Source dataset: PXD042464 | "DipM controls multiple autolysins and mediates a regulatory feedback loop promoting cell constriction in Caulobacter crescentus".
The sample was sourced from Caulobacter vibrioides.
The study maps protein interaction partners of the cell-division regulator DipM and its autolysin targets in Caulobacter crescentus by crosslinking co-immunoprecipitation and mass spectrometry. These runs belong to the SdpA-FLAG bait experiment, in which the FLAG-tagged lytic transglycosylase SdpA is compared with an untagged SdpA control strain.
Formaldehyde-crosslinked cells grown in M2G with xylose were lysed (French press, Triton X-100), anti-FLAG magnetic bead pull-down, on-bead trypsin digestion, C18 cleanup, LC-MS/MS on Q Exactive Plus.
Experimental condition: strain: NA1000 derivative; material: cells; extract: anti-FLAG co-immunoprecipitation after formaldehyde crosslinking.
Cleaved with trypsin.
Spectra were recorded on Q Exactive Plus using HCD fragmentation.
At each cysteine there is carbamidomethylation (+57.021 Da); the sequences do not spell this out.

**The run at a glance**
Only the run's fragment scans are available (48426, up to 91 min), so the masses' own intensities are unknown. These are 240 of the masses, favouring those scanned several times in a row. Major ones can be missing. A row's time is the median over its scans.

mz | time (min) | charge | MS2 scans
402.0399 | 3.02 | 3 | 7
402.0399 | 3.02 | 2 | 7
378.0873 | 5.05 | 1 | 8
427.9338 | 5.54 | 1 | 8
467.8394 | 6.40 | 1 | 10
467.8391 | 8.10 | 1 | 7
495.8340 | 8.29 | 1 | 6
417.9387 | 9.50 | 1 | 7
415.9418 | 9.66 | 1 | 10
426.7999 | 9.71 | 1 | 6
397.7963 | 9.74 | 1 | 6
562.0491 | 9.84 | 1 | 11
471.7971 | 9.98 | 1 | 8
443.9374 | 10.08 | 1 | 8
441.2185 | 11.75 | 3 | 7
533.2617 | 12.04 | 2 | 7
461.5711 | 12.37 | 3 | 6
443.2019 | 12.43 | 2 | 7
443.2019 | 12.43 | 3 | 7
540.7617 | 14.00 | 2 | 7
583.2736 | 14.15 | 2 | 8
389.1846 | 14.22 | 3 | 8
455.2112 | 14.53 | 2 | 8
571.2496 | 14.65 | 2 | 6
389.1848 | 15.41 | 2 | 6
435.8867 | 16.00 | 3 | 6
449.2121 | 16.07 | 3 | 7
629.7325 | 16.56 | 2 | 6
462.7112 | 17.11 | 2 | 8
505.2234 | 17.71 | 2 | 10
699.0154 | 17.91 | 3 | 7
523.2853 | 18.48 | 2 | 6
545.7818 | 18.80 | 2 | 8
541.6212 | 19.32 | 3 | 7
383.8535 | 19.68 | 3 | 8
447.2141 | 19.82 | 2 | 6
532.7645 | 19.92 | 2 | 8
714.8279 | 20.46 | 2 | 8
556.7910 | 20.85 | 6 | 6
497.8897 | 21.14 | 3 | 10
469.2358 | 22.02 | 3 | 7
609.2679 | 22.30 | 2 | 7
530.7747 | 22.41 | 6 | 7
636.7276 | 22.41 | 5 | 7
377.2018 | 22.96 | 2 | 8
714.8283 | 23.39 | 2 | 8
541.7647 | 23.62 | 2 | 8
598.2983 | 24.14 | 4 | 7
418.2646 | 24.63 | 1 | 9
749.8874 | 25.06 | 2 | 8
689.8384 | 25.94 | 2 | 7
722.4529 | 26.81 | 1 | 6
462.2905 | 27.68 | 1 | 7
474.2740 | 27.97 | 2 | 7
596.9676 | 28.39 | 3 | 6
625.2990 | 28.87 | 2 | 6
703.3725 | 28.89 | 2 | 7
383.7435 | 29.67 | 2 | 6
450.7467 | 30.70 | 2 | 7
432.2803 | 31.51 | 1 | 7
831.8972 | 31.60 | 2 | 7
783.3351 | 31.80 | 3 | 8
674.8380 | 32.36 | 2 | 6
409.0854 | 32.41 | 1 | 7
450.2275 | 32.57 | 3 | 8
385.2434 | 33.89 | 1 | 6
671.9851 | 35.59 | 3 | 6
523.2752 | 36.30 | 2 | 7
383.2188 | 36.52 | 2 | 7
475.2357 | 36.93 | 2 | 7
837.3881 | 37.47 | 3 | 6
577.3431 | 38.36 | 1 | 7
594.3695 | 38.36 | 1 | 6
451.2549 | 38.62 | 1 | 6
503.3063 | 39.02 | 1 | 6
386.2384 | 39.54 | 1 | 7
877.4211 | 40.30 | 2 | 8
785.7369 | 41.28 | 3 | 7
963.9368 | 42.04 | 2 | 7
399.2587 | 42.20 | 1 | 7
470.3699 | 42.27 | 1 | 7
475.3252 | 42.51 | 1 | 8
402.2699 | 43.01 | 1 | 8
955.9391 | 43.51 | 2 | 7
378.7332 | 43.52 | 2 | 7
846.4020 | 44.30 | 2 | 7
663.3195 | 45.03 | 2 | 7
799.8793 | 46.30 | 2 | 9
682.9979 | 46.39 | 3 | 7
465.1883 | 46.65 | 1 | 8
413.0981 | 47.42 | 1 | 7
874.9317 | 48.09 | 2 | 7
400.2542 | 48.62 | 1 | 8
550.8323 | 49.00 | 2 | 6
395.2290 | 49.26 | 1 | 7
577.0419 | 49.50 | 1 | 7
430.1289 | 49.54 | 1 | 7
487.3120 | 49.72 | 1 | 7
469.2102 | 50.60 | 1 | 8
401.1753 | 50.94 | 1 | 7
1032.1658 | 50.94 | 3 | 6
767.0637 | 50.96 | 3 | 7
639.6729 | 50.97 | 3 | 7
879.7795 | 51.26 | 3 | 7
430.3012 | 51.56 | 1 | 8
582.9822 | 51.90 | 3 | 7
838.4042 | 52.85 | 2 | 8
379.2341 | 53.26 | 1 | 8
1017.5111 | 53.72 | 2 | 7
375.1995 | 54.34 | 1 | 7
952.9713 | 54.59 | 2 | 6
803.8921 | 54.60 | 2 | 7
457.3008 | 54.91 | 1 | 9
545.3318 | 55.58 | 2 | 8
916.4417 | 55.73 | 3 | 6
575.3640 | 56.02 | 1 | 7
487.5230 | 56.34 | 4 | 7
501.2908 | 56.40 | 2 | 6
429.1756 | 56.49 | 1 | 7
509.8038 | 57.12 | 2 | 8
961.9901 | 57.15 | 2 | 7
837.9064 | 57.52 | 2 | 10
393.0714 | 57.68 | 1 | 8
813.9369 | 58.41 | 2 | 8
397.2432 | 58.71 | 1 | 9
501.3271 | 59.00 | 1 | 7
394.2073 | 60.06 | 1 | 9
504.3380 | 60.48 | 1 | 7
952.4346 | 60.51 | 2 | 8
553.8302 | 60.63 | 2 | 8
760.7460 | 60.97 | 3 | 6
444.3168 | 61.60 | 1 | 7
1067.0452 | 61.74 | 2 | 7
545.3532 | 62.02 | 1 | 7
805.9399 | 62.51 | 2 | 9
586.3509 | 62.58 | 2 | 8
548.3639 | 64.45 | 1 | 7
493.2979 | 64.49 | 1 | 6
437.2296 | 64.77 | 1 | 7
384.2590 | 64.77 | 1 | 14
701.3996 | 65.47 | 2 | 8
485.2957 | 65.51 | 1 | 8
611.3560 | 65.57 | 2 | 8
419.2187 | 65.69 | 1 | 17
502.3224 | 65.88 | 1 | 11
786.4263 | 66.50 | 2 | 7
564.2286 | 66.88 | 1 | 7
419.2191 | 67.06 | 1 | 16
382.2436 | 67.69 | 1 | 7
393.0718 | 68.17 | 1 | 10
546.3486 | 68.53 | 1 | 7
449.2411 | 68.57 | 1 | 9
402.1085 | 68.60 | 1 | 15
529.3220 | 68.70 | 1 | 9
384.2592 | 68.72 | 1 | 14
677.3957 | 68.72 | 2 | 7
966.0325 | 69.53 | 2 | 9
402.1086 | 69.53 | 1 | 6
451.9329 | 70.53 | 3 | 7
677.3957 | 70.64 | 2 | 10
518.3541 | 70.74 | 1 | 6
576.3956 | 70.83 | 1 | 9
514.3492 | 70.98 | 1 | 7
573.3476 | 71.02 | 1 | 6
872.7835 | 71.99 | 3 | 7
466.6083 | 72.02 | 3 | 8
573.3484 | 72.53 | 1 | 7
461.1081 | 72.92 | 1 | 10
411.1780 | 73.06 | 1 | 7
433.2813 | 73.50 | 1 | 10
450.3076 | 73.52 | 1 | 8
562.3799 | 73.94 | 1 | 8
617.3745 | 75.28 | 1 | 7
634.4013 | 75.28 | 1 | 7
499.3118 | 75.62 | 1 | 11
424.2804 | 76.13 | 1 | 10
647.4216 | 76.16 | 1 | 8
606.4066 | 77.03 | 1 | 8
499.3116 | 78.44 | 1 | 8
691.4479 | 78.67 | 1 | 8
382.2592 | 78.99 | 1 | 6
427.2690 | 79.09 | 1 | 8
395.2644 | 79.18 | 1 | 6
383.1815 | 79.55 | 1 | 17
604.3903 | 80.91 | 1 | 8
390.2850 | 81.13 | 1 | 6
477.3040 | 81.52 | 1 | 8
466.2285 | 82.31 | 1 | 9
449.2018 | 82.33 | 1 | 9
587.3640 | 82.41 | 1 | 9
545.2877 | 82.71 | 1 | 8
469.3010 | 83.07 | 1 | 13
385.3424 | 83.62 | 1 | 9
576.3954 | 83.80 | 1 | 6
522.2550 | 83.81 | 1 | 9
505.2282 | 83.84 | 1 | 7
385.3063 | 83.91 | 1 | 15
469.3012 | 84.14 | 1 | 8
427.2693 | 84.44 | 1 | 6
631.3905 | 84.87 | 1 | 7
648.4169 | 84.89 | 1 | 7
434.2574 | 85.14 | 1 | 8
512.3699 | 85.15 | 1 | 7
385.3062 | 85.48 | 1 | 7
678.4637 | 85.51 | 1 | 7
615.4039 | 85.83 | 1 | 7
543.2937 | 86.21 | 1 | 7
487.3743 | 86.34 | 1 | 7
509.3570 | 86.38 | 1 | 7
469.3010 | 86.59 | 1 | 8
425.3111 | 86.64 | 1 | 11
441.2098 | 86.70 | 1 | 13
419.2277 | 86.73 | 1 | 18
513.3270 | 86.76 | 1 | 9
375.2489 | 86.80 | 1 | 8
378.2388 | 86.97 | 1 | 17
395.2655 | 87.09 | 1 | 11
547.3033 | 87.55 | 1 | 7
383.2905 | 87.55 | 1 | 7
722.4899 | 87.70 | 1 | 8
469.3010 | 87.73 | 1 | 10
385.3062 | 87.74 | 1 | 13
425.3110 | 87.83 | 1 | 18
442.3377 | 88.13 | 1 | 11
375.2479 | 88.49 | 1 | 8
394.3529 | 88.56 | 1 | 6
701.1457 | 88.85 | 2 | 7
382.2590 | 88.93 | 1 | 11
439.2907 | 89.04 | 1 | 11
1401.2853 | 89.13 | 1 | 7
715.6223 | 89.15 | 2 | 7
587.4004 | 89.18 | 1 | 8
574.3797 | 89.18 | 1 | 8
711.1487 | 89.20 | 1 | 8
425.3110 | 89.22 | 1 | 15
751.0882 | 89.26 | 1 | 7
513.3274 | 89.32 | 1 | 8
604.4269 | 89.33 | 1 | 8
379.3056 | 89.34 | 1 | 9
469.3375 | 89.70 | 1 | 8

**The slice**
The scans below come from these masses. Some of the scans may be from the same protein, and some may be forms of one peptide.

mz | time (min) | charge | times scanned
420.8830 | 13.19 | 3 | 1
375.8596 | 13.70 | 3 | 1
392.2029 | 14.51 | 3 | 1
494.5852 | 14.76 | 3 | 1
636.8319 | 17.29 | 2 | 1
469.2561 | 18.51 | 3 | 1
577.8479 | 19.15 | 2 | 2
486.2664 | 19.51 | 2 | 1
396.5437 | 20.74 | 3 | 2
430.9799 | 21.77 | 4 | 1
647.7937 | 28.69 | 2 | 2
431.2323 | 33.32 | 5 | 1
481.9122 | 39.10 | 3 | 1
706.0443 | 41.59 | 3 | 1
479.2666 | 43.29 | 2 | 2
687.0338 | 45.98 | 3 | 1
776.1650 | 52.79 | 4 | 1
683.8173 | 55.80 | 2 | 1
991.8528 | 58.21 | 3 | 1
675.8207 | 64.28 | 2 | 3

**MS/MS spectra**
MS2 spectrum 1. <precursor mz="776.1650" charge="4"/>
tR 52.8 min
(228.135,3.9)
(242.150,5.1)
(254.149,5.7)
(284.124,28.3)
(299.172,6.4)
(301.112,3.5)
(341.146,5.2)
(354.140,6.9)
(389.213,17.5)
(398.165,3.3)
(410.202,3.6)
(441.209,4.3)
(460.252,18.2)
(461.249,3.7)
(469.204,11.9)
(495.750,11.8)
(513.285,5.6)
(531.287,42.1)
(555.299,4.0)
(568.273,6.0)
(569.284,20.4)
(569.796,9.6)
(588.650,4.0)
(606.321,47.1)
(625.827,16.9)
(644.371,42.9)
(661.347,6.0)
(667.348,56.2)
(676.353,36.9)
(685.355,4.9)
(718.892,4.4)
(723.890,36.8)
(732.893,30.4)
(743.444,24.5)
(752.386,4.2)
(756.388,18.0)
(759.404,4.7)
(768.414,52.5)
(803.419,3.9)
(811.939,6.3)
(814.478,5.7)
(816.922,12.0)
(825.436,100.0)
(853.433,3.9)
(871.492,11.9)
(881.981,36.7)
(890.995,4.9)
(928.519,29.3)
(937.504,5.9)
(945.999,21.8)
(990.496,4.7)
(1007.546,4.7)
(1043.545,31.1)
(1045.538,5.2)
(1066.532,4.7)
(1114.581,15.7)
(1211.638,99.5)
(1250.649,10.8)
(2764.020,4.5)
Peak annotations: 389.213 [y4], 460.252 [y5 +A], 531.287 [y6 +A], 644.371 [y7 +I], 743.444 [y8 +V], 814.478 [y9 +A], 871.492 [y10 +G], 928.519 [y11 +G], 1043.545 [y12 +D], 1114.581 [y13 +A], 1211.638 [y14 +P], 606.321 [y14++], 685.355 [b7], 756.388 [b8 +A], 853.433 [b9 +P], 990.496 [b10 +H], 495.750 [b10++], 569.284 [b11++ +F], 1250.649 [b12 +I], 625.827 [b12++], 676.353 [b13++ +T], 732.893 [b14++ +I], 768.414 [b15++ +A], 825.436 [b16++ +N], 881.981 [b17++ +I], 945.999 [b18++ +Q], 661.347 [y15-H2O++], 667.348 [b7-H2O], 723.890 [b14-H2O++], 759.404 [b15-H2O++], 816.922 [b16-NH3++], 937.504 [b18-NH3++], 228.135 [int. NI], 242.150 [int. IQ], 284.124 [int. PAD], 299.172 [int. IAN], 301.112 [int. ADGG], 341.146 [int. PADG], 398.165 [int. PADGG], 469.204 [int. PADGGA]
Assignment: KAGEEGLAPHFITIANIQPADGGAVIAAGNAK
Reliability: very high, 99%
From: Glycine--tRNA ligase beta subunit (glyS, A0A0H3C804)

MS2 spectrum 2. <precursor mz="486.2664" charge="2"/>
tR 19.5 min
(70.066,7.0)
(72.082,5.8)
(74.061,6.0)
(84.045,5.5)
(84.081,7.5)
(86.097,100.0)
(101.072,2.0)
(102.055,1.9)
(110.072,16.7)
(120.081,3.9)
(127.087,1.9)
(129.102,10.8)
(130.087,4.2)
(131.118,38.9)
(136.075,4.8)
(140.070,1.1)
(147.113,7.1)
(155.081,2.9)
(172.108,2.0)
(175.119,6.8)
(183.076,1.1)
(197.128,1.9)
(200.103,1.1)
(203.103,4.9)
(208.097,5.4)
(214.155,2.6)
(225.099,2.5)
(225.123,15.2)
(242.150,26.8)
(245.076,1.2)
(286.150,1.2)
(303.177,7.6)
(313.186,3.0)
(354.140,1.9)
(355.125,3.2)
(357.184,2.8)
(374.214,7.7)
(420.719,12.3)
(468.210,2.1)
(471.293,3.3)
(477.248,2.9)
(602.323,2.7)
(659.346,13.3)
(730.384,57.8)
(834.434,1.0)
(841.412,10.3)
Peak annotations: 175.119 [y1 +R], 303.177 [y3 +GA], 374.214 [y4 +A], 602.323 [y6 +DL], 659.346 [y7 +G], 730.384 [y8 +A], 242.150 [b2 +LQ], 313.186 [b3 +A], 286.150 [y3-NH3], 357.184 [y4-NH3], 841.412 [y9-NH3], 420.719 [y9-H2O++], 225.123 [b2-NH3], 468.210 [b5-NH3], 214.155 [a2], 172.108 [int. QA-CO], 200.103 [int. QA], 84.045 [imm Q-NH3], 86.097 [imm L/I], 101.072 [imm Q]
Assignment: LQAGDLAGAR
Reliability: very high, 99%
From: Conserved hypothetical membrane protein (CCNA_01724, A0A0H3C8N5)

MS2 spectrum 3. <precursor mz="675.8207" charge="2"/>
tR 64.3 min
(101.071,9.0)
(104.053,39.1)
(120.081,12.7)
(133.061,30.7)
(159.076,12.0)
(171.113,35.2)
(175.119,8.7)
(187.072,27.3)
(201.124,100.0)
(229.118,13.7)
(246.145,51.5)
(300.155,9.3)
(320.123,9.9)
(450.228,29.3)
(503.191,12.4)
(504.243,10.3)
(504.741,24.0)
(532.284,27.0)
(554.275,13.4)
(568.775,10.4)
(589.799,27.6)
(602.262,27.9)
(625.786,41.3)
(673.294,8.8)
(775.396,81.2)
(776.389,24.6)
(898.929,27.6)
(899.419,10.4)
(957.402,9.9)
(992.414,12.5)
Peak annotations: 133.061 [y2 +GG], 246.145 [y3 +I], 187.072 [b2 +DA], 503.191 [b5 +MGQ], 602.262 [b6 +V], 673.294 [b7 +A], 992.414 [b10 +DFG], 159.076 [a2], 320.123 [int. DFG], 101.071 [imm Q], 104.053 [imm M], 120.081 [imm F]
Assignment: DAMGQVADFGLIGG
Reliability: very high, 99%
From: Glycine--tRNA ligase beta subunit (glyS, A0A0H3C804)

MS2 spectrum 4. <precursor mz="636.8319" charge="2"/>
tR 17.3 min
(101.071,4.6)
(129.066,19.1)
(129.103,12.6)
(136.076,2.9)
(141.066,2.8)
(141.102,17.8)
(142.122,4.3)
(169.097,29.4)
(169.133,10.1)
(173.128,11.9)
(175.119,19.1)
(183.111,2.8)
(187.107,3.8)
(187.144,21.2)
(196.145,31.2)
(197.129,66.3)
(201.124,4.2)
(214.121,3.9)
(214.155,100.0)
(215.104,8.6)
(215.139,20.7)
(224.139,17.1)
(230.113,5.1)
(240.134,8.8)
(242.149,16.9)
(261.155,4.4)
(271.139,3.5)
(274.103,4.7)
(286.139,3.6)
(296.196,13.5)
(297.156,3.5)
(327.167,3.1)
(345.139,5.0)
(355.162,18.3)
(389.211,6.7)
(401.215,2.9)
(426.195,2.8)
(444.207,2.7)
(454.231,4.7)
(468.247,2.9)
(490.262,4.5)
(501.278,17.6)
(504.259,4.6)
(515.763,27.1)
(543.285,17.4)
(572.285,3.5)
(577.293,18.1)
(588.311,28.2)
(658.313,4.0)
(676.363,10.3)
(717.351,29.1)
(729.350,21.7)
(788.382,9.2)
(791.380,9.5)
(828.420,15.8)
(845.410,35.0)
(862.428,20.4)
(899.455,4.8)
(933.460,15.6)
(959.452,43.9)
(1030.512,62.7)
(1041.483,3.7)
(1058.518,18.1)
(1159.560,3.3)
Peak annotations: 175.119 [y1 +R], 501.278 [y5], 588.311 [y6 +S], 717.351 [y7 +E], 788.382 [y8 +A], 845.410 [y9 +G], 959.452 [y10 +N], 1058.518 [y11 +V], 1159.560 [y12 +T], 215.139 [b2 +IT], 1041.483 [y11-NH3], 197.129 [b2-H2O], 296.196 [b3-H2O], 468.247 [b5-NH3], 187.144 [a2], 230.113 [int. ASA], 271.139 [int. VNG], 327.167 [int. PASA], 345.139 [int. GAES]
Assignment: ITVNGAESPASAR
Reliability: very high, 99%
From: Arginine biosynthesis bifunctional protein ArgJ (argJ, Q9A3Y4)
Probably mixed in: QIPAADVSTQGGK (2+, m/z 636.33): 242.149 [b2], 261.155 [y3], 389.211 [y4], 490.262 [y5], 577.293 [y6], 676.363 [y7], 862.428 [y9], 933.460 [y10], 1030.512 [y11]

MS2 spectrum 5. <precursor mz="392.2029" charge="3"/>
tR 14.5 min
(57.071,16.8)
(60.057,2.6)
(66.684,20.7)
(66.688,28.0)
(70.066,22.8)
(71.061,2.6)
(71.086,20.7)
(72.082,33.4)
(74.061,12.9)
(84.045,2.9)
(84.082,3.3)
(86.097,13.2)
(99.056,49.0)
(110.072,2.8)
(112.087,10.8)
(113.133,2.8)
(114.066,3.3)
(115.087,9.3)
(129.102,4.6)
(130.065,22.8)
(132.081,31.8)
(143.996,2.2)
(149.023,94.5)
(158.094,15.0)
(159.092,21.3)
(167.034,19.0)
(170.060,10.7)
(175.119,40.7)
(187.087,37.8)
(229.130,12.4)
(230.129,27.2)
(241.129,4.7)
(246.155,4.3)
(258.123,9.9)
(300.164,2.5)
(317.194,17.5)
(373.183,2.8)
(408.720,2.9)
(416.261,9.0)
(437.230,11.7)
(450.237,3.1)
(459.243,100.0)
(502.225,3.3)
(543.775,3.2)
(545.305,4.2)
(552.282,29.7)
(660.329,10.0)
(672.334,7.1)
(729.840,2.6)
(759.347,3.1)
Peak annotations: 175.119 [y1 +R], 246.155 [y2 +A], 317.194 [y3 +A], 416.261 [y4 +V], 545.305 [y5 +E], 660.329 [y6 +D], 408.720 [y7++ +R], 459.243 [y8++ +T], 552.282 [y9++ +W], 258.123 [b2 +AW], 759.347 [b6], 158.094 [y1-NH3], 229.130 [y2-NH3], 300.164 [y3-NH3], 450.237 [y8-H2O++], 543.775 [y9-NH3++], 230.129 [a2], 373.183 [int. TRD], 502.225 [int. TRDE], 72.082 [imm V], 74.061 [imm T], 84.045 [imm E-H2O], 112.087 [imm R-NH3], 159.092 [imm W]
Assignment: AWTRDEVAAR
Reliability: very high, 99%
From: Succinyl-CoA:3-ketoacid-coenzyme A transferase subunit B (CCNA_00207, A0A0H3C682)

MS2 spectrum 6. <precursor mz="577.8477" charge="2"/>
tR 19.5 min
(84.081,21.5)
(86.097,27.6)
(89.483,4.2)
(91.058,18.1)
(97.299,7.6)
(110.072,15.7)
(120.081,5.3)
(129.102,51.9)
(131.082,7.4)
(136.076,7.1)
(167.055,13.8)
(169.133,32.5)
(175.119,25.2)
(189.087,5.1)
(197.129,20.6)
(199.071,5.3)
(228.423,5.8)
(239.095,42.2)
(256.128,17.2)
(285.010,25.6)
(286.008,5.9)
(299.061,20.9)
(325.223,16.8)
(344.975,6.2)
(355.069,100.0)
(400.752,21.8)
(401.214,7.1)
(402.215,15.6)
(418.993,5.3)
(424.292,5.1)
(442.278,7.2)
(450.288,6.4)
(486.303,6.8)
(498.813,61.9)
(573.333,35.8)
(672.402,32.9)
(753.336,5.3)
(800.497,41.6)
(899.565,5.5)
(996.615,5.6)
Peak annotations: 175.119 [y1 +R], 486.303 [y4 +PTL], 573.333 [y5 +S], 672.402 [y6 +V], 800.497 [y7 +K], 400.752 [y7++], 899.565 [y8 +V], 450.288 [y8++], 996.615 [y9 +P], 498.813 [y9++], 256.128 [b3 +SAP], 131.082 [a2], 325.223 [int. PVK], 424.292 [int. PVKV], 84.081 [imm K-NH3], 86.097 [imm L/I]
Assignment: SAPVKVSPTLR
Reliability: very high, 99%
From: D-alanyl-D-alanine serine-type carboxypeptidase CrbA (crbA, A0A0H3C8K5)

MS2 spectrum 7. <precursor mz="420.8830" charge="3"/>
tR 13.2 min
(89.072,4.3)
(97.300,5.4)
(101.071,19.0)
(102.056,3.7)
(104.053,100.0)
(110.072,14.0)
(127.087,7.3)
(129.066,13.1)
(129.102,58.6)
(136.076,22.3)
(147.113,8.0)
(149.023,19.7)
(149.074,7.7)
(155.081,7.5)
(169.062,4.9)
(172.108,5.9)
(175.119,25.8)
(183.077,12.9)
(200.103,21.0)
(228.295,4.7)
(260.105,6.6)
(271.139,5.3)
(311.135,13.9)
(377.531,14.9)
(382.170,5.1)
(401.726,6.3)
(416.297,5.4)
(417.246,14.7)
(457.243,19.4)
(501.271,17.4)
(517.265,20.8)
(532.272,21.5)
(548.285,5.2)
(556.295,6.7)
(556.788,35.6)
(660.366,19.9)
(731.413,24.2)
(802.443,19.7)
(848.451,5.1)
Peak annotations: 175.119 [y1 +R], 417.246 [y3 +LE], 532.272 [y4 +D], 660.366 [y5 +K], 802.443 [y7 +AA], 401.726 [y7++], 501.271 [y9++ +AQ], 260.105 [b2 +MQ], 457.243 [y8-NH3++], 556.295 [y10-H2O++], 556.788 [y10-NH3++], 172.108 [int. QA-CO], 200.103 [int. QA], 271.139 [int. AQA], 101.071 [imm Q], 102.056 [imm E], 104.053 [imm M]
Assignment: MQAQAAKDLER
Reliability: very high, 99%
From: Glycine--tRNA ligase beta subunit (glyS, A0A0H3C804)

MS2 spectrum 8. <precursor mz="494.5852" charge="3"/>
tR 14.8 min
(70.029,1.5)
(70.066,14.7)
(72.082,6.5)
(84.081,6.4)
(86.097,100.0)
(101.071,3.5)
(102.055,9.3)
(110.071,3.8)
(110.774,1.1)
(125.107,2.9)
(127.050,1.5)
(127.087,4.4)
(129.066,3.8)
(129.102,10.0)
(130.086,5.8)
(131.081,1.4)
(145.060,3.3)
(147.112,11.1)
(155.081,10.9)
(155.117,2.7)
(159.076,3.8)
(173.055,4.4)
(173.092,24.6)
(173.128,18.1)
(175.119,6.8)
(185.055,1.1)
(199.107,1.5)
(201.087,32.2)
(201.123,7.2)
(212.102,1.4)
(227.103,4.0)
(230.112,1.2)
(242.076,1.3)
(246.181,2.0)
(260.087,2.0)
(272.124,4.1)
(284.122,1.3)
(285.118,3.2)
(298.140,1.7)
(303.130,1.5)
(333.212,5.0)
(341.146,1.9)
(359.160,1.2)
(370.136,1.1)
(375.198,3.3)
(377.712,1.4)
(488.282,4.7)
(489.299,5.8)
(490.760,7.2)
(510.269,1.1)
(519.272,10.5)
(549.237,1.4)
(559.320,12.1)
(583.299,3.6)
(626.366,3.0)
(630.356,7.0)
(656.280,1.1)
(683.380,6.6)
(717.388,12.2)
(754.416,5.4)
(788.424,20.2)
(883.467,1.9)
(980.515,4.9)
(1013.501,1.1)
Peak annotations: none made
Assignment: not identified
A peptide near this m/z would explain some peaks: AEASAALAER (2+, m/z 494.76): 175.119 [y1], 201.087 [b2], 272.124 [b3], 375.198 [y3], 488.282 [y4], 559.320 [y5], 630.356 [y6], 717.388 [y7], 788.424 [y8]

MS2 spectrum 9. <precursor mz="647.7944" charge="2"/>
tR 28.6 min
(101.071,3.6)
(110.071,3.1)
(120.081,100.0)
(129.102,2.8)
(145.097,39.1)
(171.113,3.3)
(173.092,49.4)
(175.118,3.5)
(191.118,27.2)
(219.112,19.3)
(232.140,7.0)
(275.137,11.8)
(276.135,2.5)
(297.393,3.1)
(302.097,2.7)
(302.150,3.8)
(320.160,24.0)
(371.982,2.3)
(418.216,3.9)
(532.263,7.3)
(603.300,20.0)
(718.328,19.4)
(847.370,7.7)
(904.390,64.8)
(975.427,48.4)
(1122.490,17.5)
Peak annotations: 175.118 [y1 +R], 232.140 [y2 +G], 418.216 [y3 +W], 532.263 [y4 +N], 603.300 [y5 +A], 718.328 [y6 +D], 847.370 [y7 +E], 904.390 [y8 +G], 975.427 [y9 +A], 1122.490 [y10 +F], 173.092 [b2 +TA], 320.160 [b3 +F], 302.150 [b3-H2O], 145.097 [a2], 191.118 [int. AF-CO], 219.112 [int. AF], 276.135 [int. FAG], 302.097 [int. GED], 120.081 [imm F]
Assignment: TAFAGEDANWGR
Reliability: very high, 99%
From: Arginine biosynthesis bifunctional protein ArgJ (argJ, Q9A3Y4)

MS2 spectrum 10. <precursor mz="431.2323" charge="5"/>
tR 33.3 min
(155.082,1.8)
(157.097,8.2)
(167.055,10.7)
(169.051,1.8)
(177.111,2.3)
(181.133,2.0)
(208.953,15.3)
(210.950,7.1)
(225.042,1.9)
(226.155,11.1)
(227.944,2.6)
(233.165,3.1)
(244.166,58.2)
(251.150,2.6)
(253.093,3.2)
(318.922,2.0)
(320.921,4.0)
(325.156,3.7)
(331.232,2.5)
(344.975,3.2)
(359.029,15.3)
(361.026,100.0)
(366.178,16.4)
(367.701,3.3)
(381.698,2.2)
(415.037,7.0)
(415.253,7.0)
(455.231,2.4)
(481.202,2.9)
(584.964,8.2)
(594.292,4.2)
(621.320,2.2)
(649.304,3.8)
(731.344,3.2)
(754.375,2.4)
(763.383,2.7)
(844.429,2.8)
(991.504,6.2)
Peak annotations: 244.166 [y2 +PK], 157.097 [b2 +GV], 226.155 [y2-H2O]
Assignment: GVGPNKDHIFLHLDHLDPK
Reliability: low, 60%
From: Succinate dehydrogenase flavoprotein subunit (CCNA_03642, A0A0H3CCQ9), if the peptide is right

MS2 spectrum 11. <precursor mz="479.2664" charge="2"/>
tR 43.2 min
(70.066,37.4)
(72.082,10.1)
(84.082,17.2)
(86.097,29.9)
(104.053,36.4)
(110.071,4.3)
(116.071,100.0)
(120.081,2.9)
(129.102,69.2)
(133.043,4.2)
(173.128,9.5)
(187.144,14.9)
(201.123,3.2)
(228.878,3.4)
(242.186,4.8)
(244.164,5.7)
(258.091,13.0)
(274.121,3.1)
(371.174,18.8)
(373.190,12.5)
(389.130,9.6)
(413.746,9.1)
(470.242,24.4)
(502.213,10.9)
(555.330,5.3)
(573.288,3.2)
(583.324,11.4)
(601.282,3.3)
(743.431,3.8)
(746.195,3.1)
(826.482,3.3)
Peak annotations: 116.071 [y1 +P], 244.164 [y2 +K], 826.482 [y7], 413.746 [y7++], 389.130 [b3 +MPC], 502.213 [b4 +I], 601.282 [b5 +V], 573.288 [a5], 242.186 [int. LK], 258.091 [int. PC], 274.121 [int. CI], 371.174 [int. PCI], 373.190 [int. CIV], 470.242 [int. PCIV], 583.324 [int. PCIVL], 70.066 [imm P], 72.082 [imm V], 84.082 [imm K-NH3], 86.097 [imm L/I], 104.053 [imm M], 133.043 [imm C(cam)]
Assignment: MPCIVLKP
Reliability: very high, 99%
From: D-alanyl-D-alanine serine-type carboxypeptidase CrbA (crbA, A0A0H3C8K5)

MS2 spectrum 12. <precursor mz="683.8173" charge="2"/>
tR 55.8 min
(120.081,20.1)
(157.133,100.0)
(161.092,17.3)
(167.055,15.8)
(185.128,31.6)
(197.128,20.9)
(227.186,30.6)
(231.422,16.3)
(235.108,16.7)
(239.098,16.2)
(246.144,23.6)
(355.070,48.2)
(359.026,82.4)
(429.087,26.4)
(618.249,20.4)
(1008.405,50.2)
Relative to scan 3, the neutral mass is about 15.99 Da heavier. Shared peaks include that scan's y3. Shifted by that mass: scan 3's b6 to 618.249, b10 to 1008.405.
Peak annotations: 246.144 [y3 +IGG], 618.249 [b6], 1008.405 [b10], 120.081 [imm F]
Assignment: DAM(+15.99)GQVADFGLIGG
Reliability: low, 60%
From: Glycine--tRNA ligase beta subunit (glyS, A0A0H3C804), if the peptide is right

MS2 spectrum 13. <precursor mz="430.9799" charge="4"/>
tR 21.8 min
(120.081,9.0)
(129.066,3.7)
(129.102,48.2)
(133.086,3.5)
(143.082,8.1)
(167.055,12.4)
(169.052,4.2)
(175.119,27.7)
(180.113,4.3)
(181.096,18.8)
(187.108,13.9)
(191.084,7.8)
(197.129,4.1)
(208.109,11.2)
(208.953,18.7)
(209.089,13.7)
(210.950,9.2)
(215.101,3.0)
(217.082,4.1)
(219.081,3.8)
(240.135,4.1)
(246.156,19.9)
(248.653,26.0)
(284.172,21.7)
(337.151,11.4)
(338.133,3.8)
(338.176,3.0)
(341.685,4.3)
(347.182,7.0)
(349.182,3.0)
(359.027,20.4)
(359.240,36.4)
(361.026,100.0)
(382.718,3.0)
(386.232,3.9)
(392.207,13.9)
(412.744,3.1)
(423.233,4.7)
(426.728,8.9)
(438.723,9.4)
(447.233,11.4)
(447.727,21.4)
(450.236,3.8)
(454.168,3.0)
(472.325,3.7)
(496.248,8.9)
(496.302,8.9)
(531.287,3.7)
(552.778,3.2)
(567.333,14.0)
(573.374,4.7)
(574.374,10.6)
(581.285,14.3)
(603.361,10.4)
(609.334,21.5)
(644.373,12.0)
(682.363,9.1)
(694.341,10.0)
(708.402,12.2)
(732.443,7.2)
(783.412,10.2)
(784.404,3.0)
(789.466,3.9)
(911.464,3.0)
Peak annotations: 175.119 [y1 +R], 246.156 [y2 +A], 359.240 [y3 +L], 496.302 [y4 +H], 248.653 [y4++], 567.333 [y5 +A], 284.172 [y5++], 682.363 [y6 +D], 341.685 [y6++], 783.412 [y7 +T], 392.207 [y7++], 911.464 [y8 +Q], 447.233 [y8-H2O++], 447.727 [y8-NH3++], 208.109 [b2-H2O], 209.089 [b2-NH3], 337.151 [b3-H2O], 338.133 [b3-NH3], 450.236 [b4-H2O], 694.341 [b6-NH3], 347.182 [b6-H2O++], 426.728 [precursor-NH3++++]
Assignment: QPELKDVQTDAHLAR
Reliability: very high, 99%
From: Succinate dehydrogenase flavoprotein subunit (CCNA_03642, A0A0H3CCQ9)
Probably mixed in: MGSGDHVIFSSR (3+, m/z 431.54): 349.182 [y3], 496.248 [y4], 609.334 [y5], 708.402 [y6]

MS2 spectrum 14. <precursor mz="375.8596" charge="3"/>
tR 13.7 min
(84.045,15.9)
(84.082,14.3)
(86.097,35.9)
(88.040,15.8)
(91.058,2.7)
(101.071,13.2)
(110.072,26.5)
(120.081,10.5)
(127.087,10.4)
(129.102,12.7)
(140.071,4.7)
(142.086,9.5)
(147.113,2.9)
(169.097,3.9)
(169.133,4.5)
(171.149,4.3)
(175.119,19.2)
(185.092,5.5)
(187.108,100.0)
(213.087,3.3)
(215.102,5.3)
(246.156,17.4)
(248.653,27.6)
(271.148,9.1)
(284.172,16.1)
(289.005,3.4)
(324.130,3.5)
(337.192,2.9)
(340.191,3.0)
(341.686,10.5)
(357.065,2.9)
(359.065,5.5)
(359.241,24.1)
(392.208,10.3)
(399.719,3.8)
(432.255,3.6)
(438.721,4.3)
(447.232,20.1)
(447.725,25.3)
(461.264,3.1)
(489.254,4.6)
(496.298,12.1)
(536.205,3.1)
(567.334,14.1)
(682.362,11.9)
Compared with scan 13, this peptide measures about 595.33 Da lighter. Recurring here: scan 13's y3, y4, y4++, y5, y5++, y6, y6++ and y7++.
Peak annotations: 175.119 [y1 +R], 246.156 [y2 +A], 359.241 [y3 +L], 496.298 [y4 +H], 248.653 [y4++], 567.334 [y5 +A], 284.172 [y5++], 682.362 [y6 +D], 341.686 [y6++], 392.208 [y7++ +T], 215.102 [b2 +DV], 447.232 [y8-H2O++], 447.725 [y8-NH3++], 88.040 [a1], 187.108 [a2], 324.130 [int. DAH], 84.045 [imm Q-NH3], 86.097 [imm L/I], 101.071 [imm Q], 110.072 [imm H]
Assignment: DVQTDAHLAR
Reliability: very high, 99%
From: Succinate dehydrogenase flavoprotein subunit (CCNA_03642, A0A0H3CCQ9)

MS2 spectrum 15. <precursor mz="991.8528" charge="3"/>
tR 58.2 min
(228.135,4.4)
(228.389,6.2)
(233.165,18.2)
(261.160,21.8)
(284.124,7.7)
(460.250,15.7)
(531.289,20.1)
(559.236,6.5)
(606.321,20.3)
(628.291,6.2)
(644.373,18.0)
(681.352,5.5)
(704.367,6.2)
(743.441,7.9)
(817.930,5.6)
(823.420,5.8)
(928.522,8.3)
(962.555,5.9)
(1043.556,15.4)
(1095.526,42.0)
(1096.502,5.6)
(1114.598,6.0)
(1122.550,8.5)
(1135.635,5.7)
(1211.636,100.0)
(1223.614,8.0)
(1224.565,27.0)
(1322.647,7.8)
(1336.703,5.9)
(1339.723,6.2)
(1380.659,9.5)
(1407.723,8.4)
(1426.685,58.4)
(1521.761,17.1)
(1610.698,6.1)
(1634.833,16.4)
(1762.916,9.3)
Relative to scan 1, this peptide measures about 128.09 Da lighter. Shared peaks include scan 1's y6, y7, y8, y11, y12, y13, y14 and y14++. Moved by the same mass, divided by the ion's charge: that scan's b8 to 628.291 (b7 here), b12 to 1122.550 (b11 here), b15++ to 704.367 (b14++ here), b17++ to 817.930 (b16++ here).
Peak annotations: 460.250 [y5], 531.289 [y6 +A], 644.373 [y7 +I], 743.441 [y8 +V], 928.522 [y11 +GGA], 1043.556 [y12 +D], 1114.598 [y13 +A], 1211.636 [y14 +P], 606.321 [y14++], 1339.723 [y15 +Q], 628.291 [b7], 1122.550 [b11], 1223.614 [b12 +T], 1336.703 [b13 +I], 1407.723 [b14 +A], 704.367 [b14++], 1521.761 [b15 +N], 1634.833 [b16 +I], 817.930 [b16++], 1762.916 [b17 +Q], 1322.647 [y15-NH3], 228.135 [int. NI], 233.165 [int. FI-CO], 261.160 [int. FI], 284.124 [int. PAD]
Assignment: AGEEGLAPHFITIANIQPADGGAVIAAGNAK
Reliability: very high, 99%
From: Glycine--tRNA ligase beta subunit (glyS, A0A0H3C804)

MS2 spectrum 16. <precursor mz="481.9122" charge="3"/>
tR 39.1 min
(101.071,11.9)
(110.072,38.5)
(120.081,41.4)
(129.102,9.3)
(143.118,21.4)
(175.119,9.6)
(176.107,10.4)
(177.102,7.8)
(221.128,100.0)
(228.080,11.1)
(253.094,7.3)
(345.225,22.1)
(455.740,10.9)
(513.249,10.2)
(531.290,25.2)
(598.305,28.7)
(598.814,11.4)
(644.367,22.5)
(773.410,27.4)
Peak annotations: 175.119 [y1 +R], 345.225 [y3 +AV], 531.290 [y5 +AD], 644.367 [y6 +I], 773.410 [y7 +E], 455.740 [y8++ +H], 513.249 [y9++ +D], 598.305 [y11++ +GL], 221.128 [a2], 253.094 [int. DH], 110.072 [imm H], 120.081 [imm F]
Assignment: TFGLDHEIADAVR
Reliability: very high, 99%
From: Glycine--tRNA ligase beta subunit (glyS, A0A0H3C804)

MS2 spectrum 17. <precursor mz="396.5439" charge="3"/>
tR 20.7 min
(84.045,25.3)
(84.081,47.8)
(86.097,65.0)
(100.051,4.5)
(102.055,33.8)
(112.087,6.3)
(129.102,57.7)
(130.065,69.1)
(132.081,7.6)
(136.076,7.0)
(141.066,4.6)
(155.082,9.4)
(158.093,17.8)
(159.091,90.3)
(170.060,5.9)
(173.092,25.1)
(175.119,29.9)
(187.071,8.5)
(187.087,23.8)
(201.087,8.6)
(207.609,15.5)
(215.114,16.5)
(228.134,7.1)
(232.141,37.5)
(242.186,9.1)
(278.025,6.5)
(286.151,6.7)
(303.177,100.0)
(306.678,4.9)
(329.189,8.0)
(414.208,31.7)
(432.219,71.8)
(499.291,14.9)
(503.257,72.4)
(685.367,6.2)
Peak annotations: 175.119 [y1 +R], 232.141 [y2 +G], 303.177 [y3 +A], 432.219 [y4 +E], 503.257 [y5 +A], 242.186 [b2 +LK], 499.291 [b5 +ADA], 685.367 [b6 +W], 158.093 [y1-NH3], 215.114 [y2-NH3], 286.151 [y3-NH3], 414.208 [y4-H2O], 207.609 [y4-H2O++], 173.092 [int. AE-CO], 187.071 [int. AD], 201.087 [int. AE], 84.045 [imm E-H2O], 84.081 [imm K-NH3], 86.097 [imm L/I], 102.055 [imm E], 112.087 [imm R-NH3], 159.091 [imm W]
Assignment: LKADAWAEAGR
Reliability: very high, 98%
From: Arginine biosynthesis bifunctional protein ArgJ (argJ, Q9A3Y4)

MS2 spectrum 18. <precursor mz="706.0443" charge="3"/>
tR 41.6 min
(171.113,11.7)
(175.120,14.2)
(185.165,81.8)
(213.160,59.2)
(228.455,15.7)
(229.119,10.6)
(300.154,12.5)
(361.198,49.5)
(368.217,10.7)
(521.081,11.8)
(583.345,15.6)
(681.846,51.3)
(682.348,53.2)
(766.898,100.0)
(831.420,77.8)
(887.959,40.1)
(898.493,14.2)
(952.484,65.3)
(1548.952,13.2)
Peak annotations: 175.120 [y1 +R], 681.846 [y13++], 766.898 [y15++ +GL], 831.420 [y16++ +E], 887.959 [y17++ +L], 952.484 [y18++ +E], 213.160 [b2 +LV], 185.165 [a2], 171.113 [int. GL], 229.119 [int. VE], 300.154 [int. LEG], 682.348 [y13++ iso1]
Assignment: LVELEGLGGRYPSQLSGGQR
Reliability: high, 90%
From: Sulfate/thiosulfate import ATP-binding protein CysA (cysA, Q9A7X1)

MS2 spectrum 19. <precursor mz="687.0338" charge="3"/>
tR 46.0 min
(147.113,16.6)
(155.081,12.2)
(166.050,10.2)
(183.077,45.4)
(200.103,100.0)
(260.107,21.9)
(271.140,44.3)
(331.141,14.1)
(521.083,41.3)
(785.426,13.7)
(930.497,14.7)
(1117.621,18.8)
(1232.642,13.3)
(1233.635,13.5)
Peak annotations: 147.113 [y1 +K], 1117.621 [y12], 1232.642 [y13 +D], 930.497 [y19++], 200.103 [b2 +AQ], 271.140 [b3 +A], 785.426 [y16-NH3++], 183.077 [b2-NH3], 260.107 [int. MQ], 331.141 [int. AMQ], 1233.635 [y13 iso1]
Assignment: AQAAMQLIDSGSAKDLAAAVK
Reliability: high, 90%
From: Conserved hypothetical membrane protein (CCNA_01724, A0A0H3C8N5)

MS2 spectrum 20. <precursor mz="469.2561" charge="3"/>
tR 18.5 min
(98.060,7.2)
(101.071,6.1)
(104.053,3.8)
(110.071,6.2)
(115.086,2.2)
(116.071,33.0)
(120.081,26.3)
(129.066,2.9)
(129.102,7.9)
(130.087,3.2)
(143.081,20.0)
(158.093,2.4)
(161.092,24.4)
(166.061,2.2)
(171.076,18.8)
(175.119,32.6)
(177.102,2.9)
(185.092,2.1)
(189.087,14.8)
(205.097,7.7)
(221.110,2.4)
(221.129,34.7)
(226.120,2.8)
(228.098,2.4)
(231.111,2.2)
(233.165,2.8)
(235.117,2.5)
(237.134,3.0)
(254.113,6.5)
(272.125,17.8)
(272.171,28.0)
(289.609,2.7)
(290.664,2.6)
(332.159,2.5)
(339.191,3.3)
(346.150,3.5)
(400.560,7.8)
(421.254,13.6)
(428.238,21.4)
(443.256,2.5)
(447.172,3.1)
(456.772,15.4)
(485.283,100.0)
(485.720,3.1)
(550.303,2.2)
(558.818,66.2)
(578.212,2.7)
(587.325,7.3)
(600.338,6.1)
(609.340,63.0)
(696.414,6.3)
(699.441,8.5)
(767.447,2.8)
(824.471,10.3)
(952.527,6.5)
Peak annotations: 175.119 [y1 +R], 421.254 [y8++], 456.772 [y9++ +A], 485.283 [y10++ +G], 558.818 [y11++ +F], 609.340 [y12++ +T], 189.087 [b2 +ST], 158.093 [y1-NH3], 696.414 [y6-NH3], 767.447 [y7-NH3], 824.471 [y8-NH3], 952.527 [y10-NH3], 550.303 [y11-NH3++], 600.338 [y12-H2O++], 171.076 [b2-H2O], 272.125 [b3-H2O], 161.092 [a2], 101.071 [int. GA-CO], 129.066 [int. GA], 177.102 [int. FG-CO], 205.097 [int. FG], 120.081 [imm F]
Assignment: STTFGAGASRPVVR
Reliability: high, 90%
From: TonB-dependent receptor (CCNA_00214, A0A0H3C421)

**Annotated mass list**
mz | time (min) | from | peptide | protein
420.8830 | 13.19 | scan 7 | MQAQAAKDLER | glyS
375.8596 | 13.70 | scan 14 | DVQTDAHLAR | Succinate dehydrogenase flavoprotein subunit (A0A0H3CCQ9)
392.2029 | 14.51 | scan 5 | AWTRDEVAAR | Succinyl-CoA:3-ketoacid-coenzyme A transferase subunit B (A0A0H3C682)
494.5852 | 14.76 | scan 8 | unassigned | -
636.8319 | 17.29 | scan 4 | ITVNGAESPASAR | argJ
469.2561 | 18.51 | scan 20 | STTFGAGASRPVVR | TonB-dependent receptor (A0A0H3C421)
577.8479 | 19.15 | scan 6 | SAPVKVSPTLR | crbA
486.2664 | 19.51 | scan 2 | LQAGDLAGAR | Conserved hypothetical membrane protein (A0A0H3C8N5)
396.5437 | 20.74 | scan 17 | LKADAWAEAGR | argJ
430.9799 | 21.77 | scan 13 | QPELKDVQTDAHLAR | Succinate dehydrogenase flavoprotein subunit (A0A0H3CCQ9)
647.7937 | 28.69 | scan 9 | TAFAGEDANWGR | argJ
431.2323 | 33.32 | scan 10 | GVGPNKDHIFLHLDHLDPK (uncertain) | Succinate dehydrogenase flavoprotein subunit (A0A0H3CCQ9), if the peptide is right
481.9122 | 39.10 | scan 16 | TFGLDHEIADAVR | glyS
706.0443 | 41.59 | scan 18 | LVELEGLGGRYPSQLSGGQR | cysA
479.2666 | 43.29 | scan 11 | MPCIVLKP | crbA
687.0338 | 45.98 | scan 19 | AQAAMQLIDSGSAKDLAAAVK | Conserved hypothetical membrane protein (A0A0H3C8N5)
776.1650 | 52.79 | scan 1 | KAGEEGLAPHFITIANIQPADGGAVIAAGNAK | glyS
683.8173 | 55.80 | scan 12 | DAM(+15.99)GQVADFGLIGG (uncertain) | glyS, if the peptide is right
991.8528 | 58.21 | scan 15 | AGEEGLAPHFITIANIQPADGGAVIAAGNAK | glyS
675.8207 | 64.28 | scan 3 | DAMGQVADFGLIGG | glyS

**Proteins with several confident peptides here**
- Scans 1, 3, 7, 15 and 16: 5 peptides of Glycine--tRNA ligase beta subunit (glyS, A0A0H3C804). These scans cover residues 17-27, 279-310, 408-420 and 679-692 of its 692 residues. Scan 12 may belong here too.
- Scans 2 and 19: 2 peptides of Conserved hypothetical membrane protein (CCNA_01724, A0A0H3C8N5). These scans cover residues 175-184 and 206-226 of its 250 residues.
- Scans 4, 9 and 17: 3 peptides of Arginine biosynthesis bifunctional protein ArgJ (argJ, Q9A3Y4). These scans cover residues 137-147, 283-295 and 309-320 of its 403 residues.
- Scans 6 and 11: 2 peptides of D-alanyl-D-alanine serine-type carboxypeptidase CrbA (crbA, A0A0H3C8K5). These scans cover residues 350-360 and 444-451 of its 451 residues.
- Scans 13 and 14: 2 peptides of Succinate dehydrogenase flavoprotein subunit (CCNA_03642, A0A0H3CCQ9). These scans cover residues 430-444 of its 595 residues. Scan 10 may belong here too.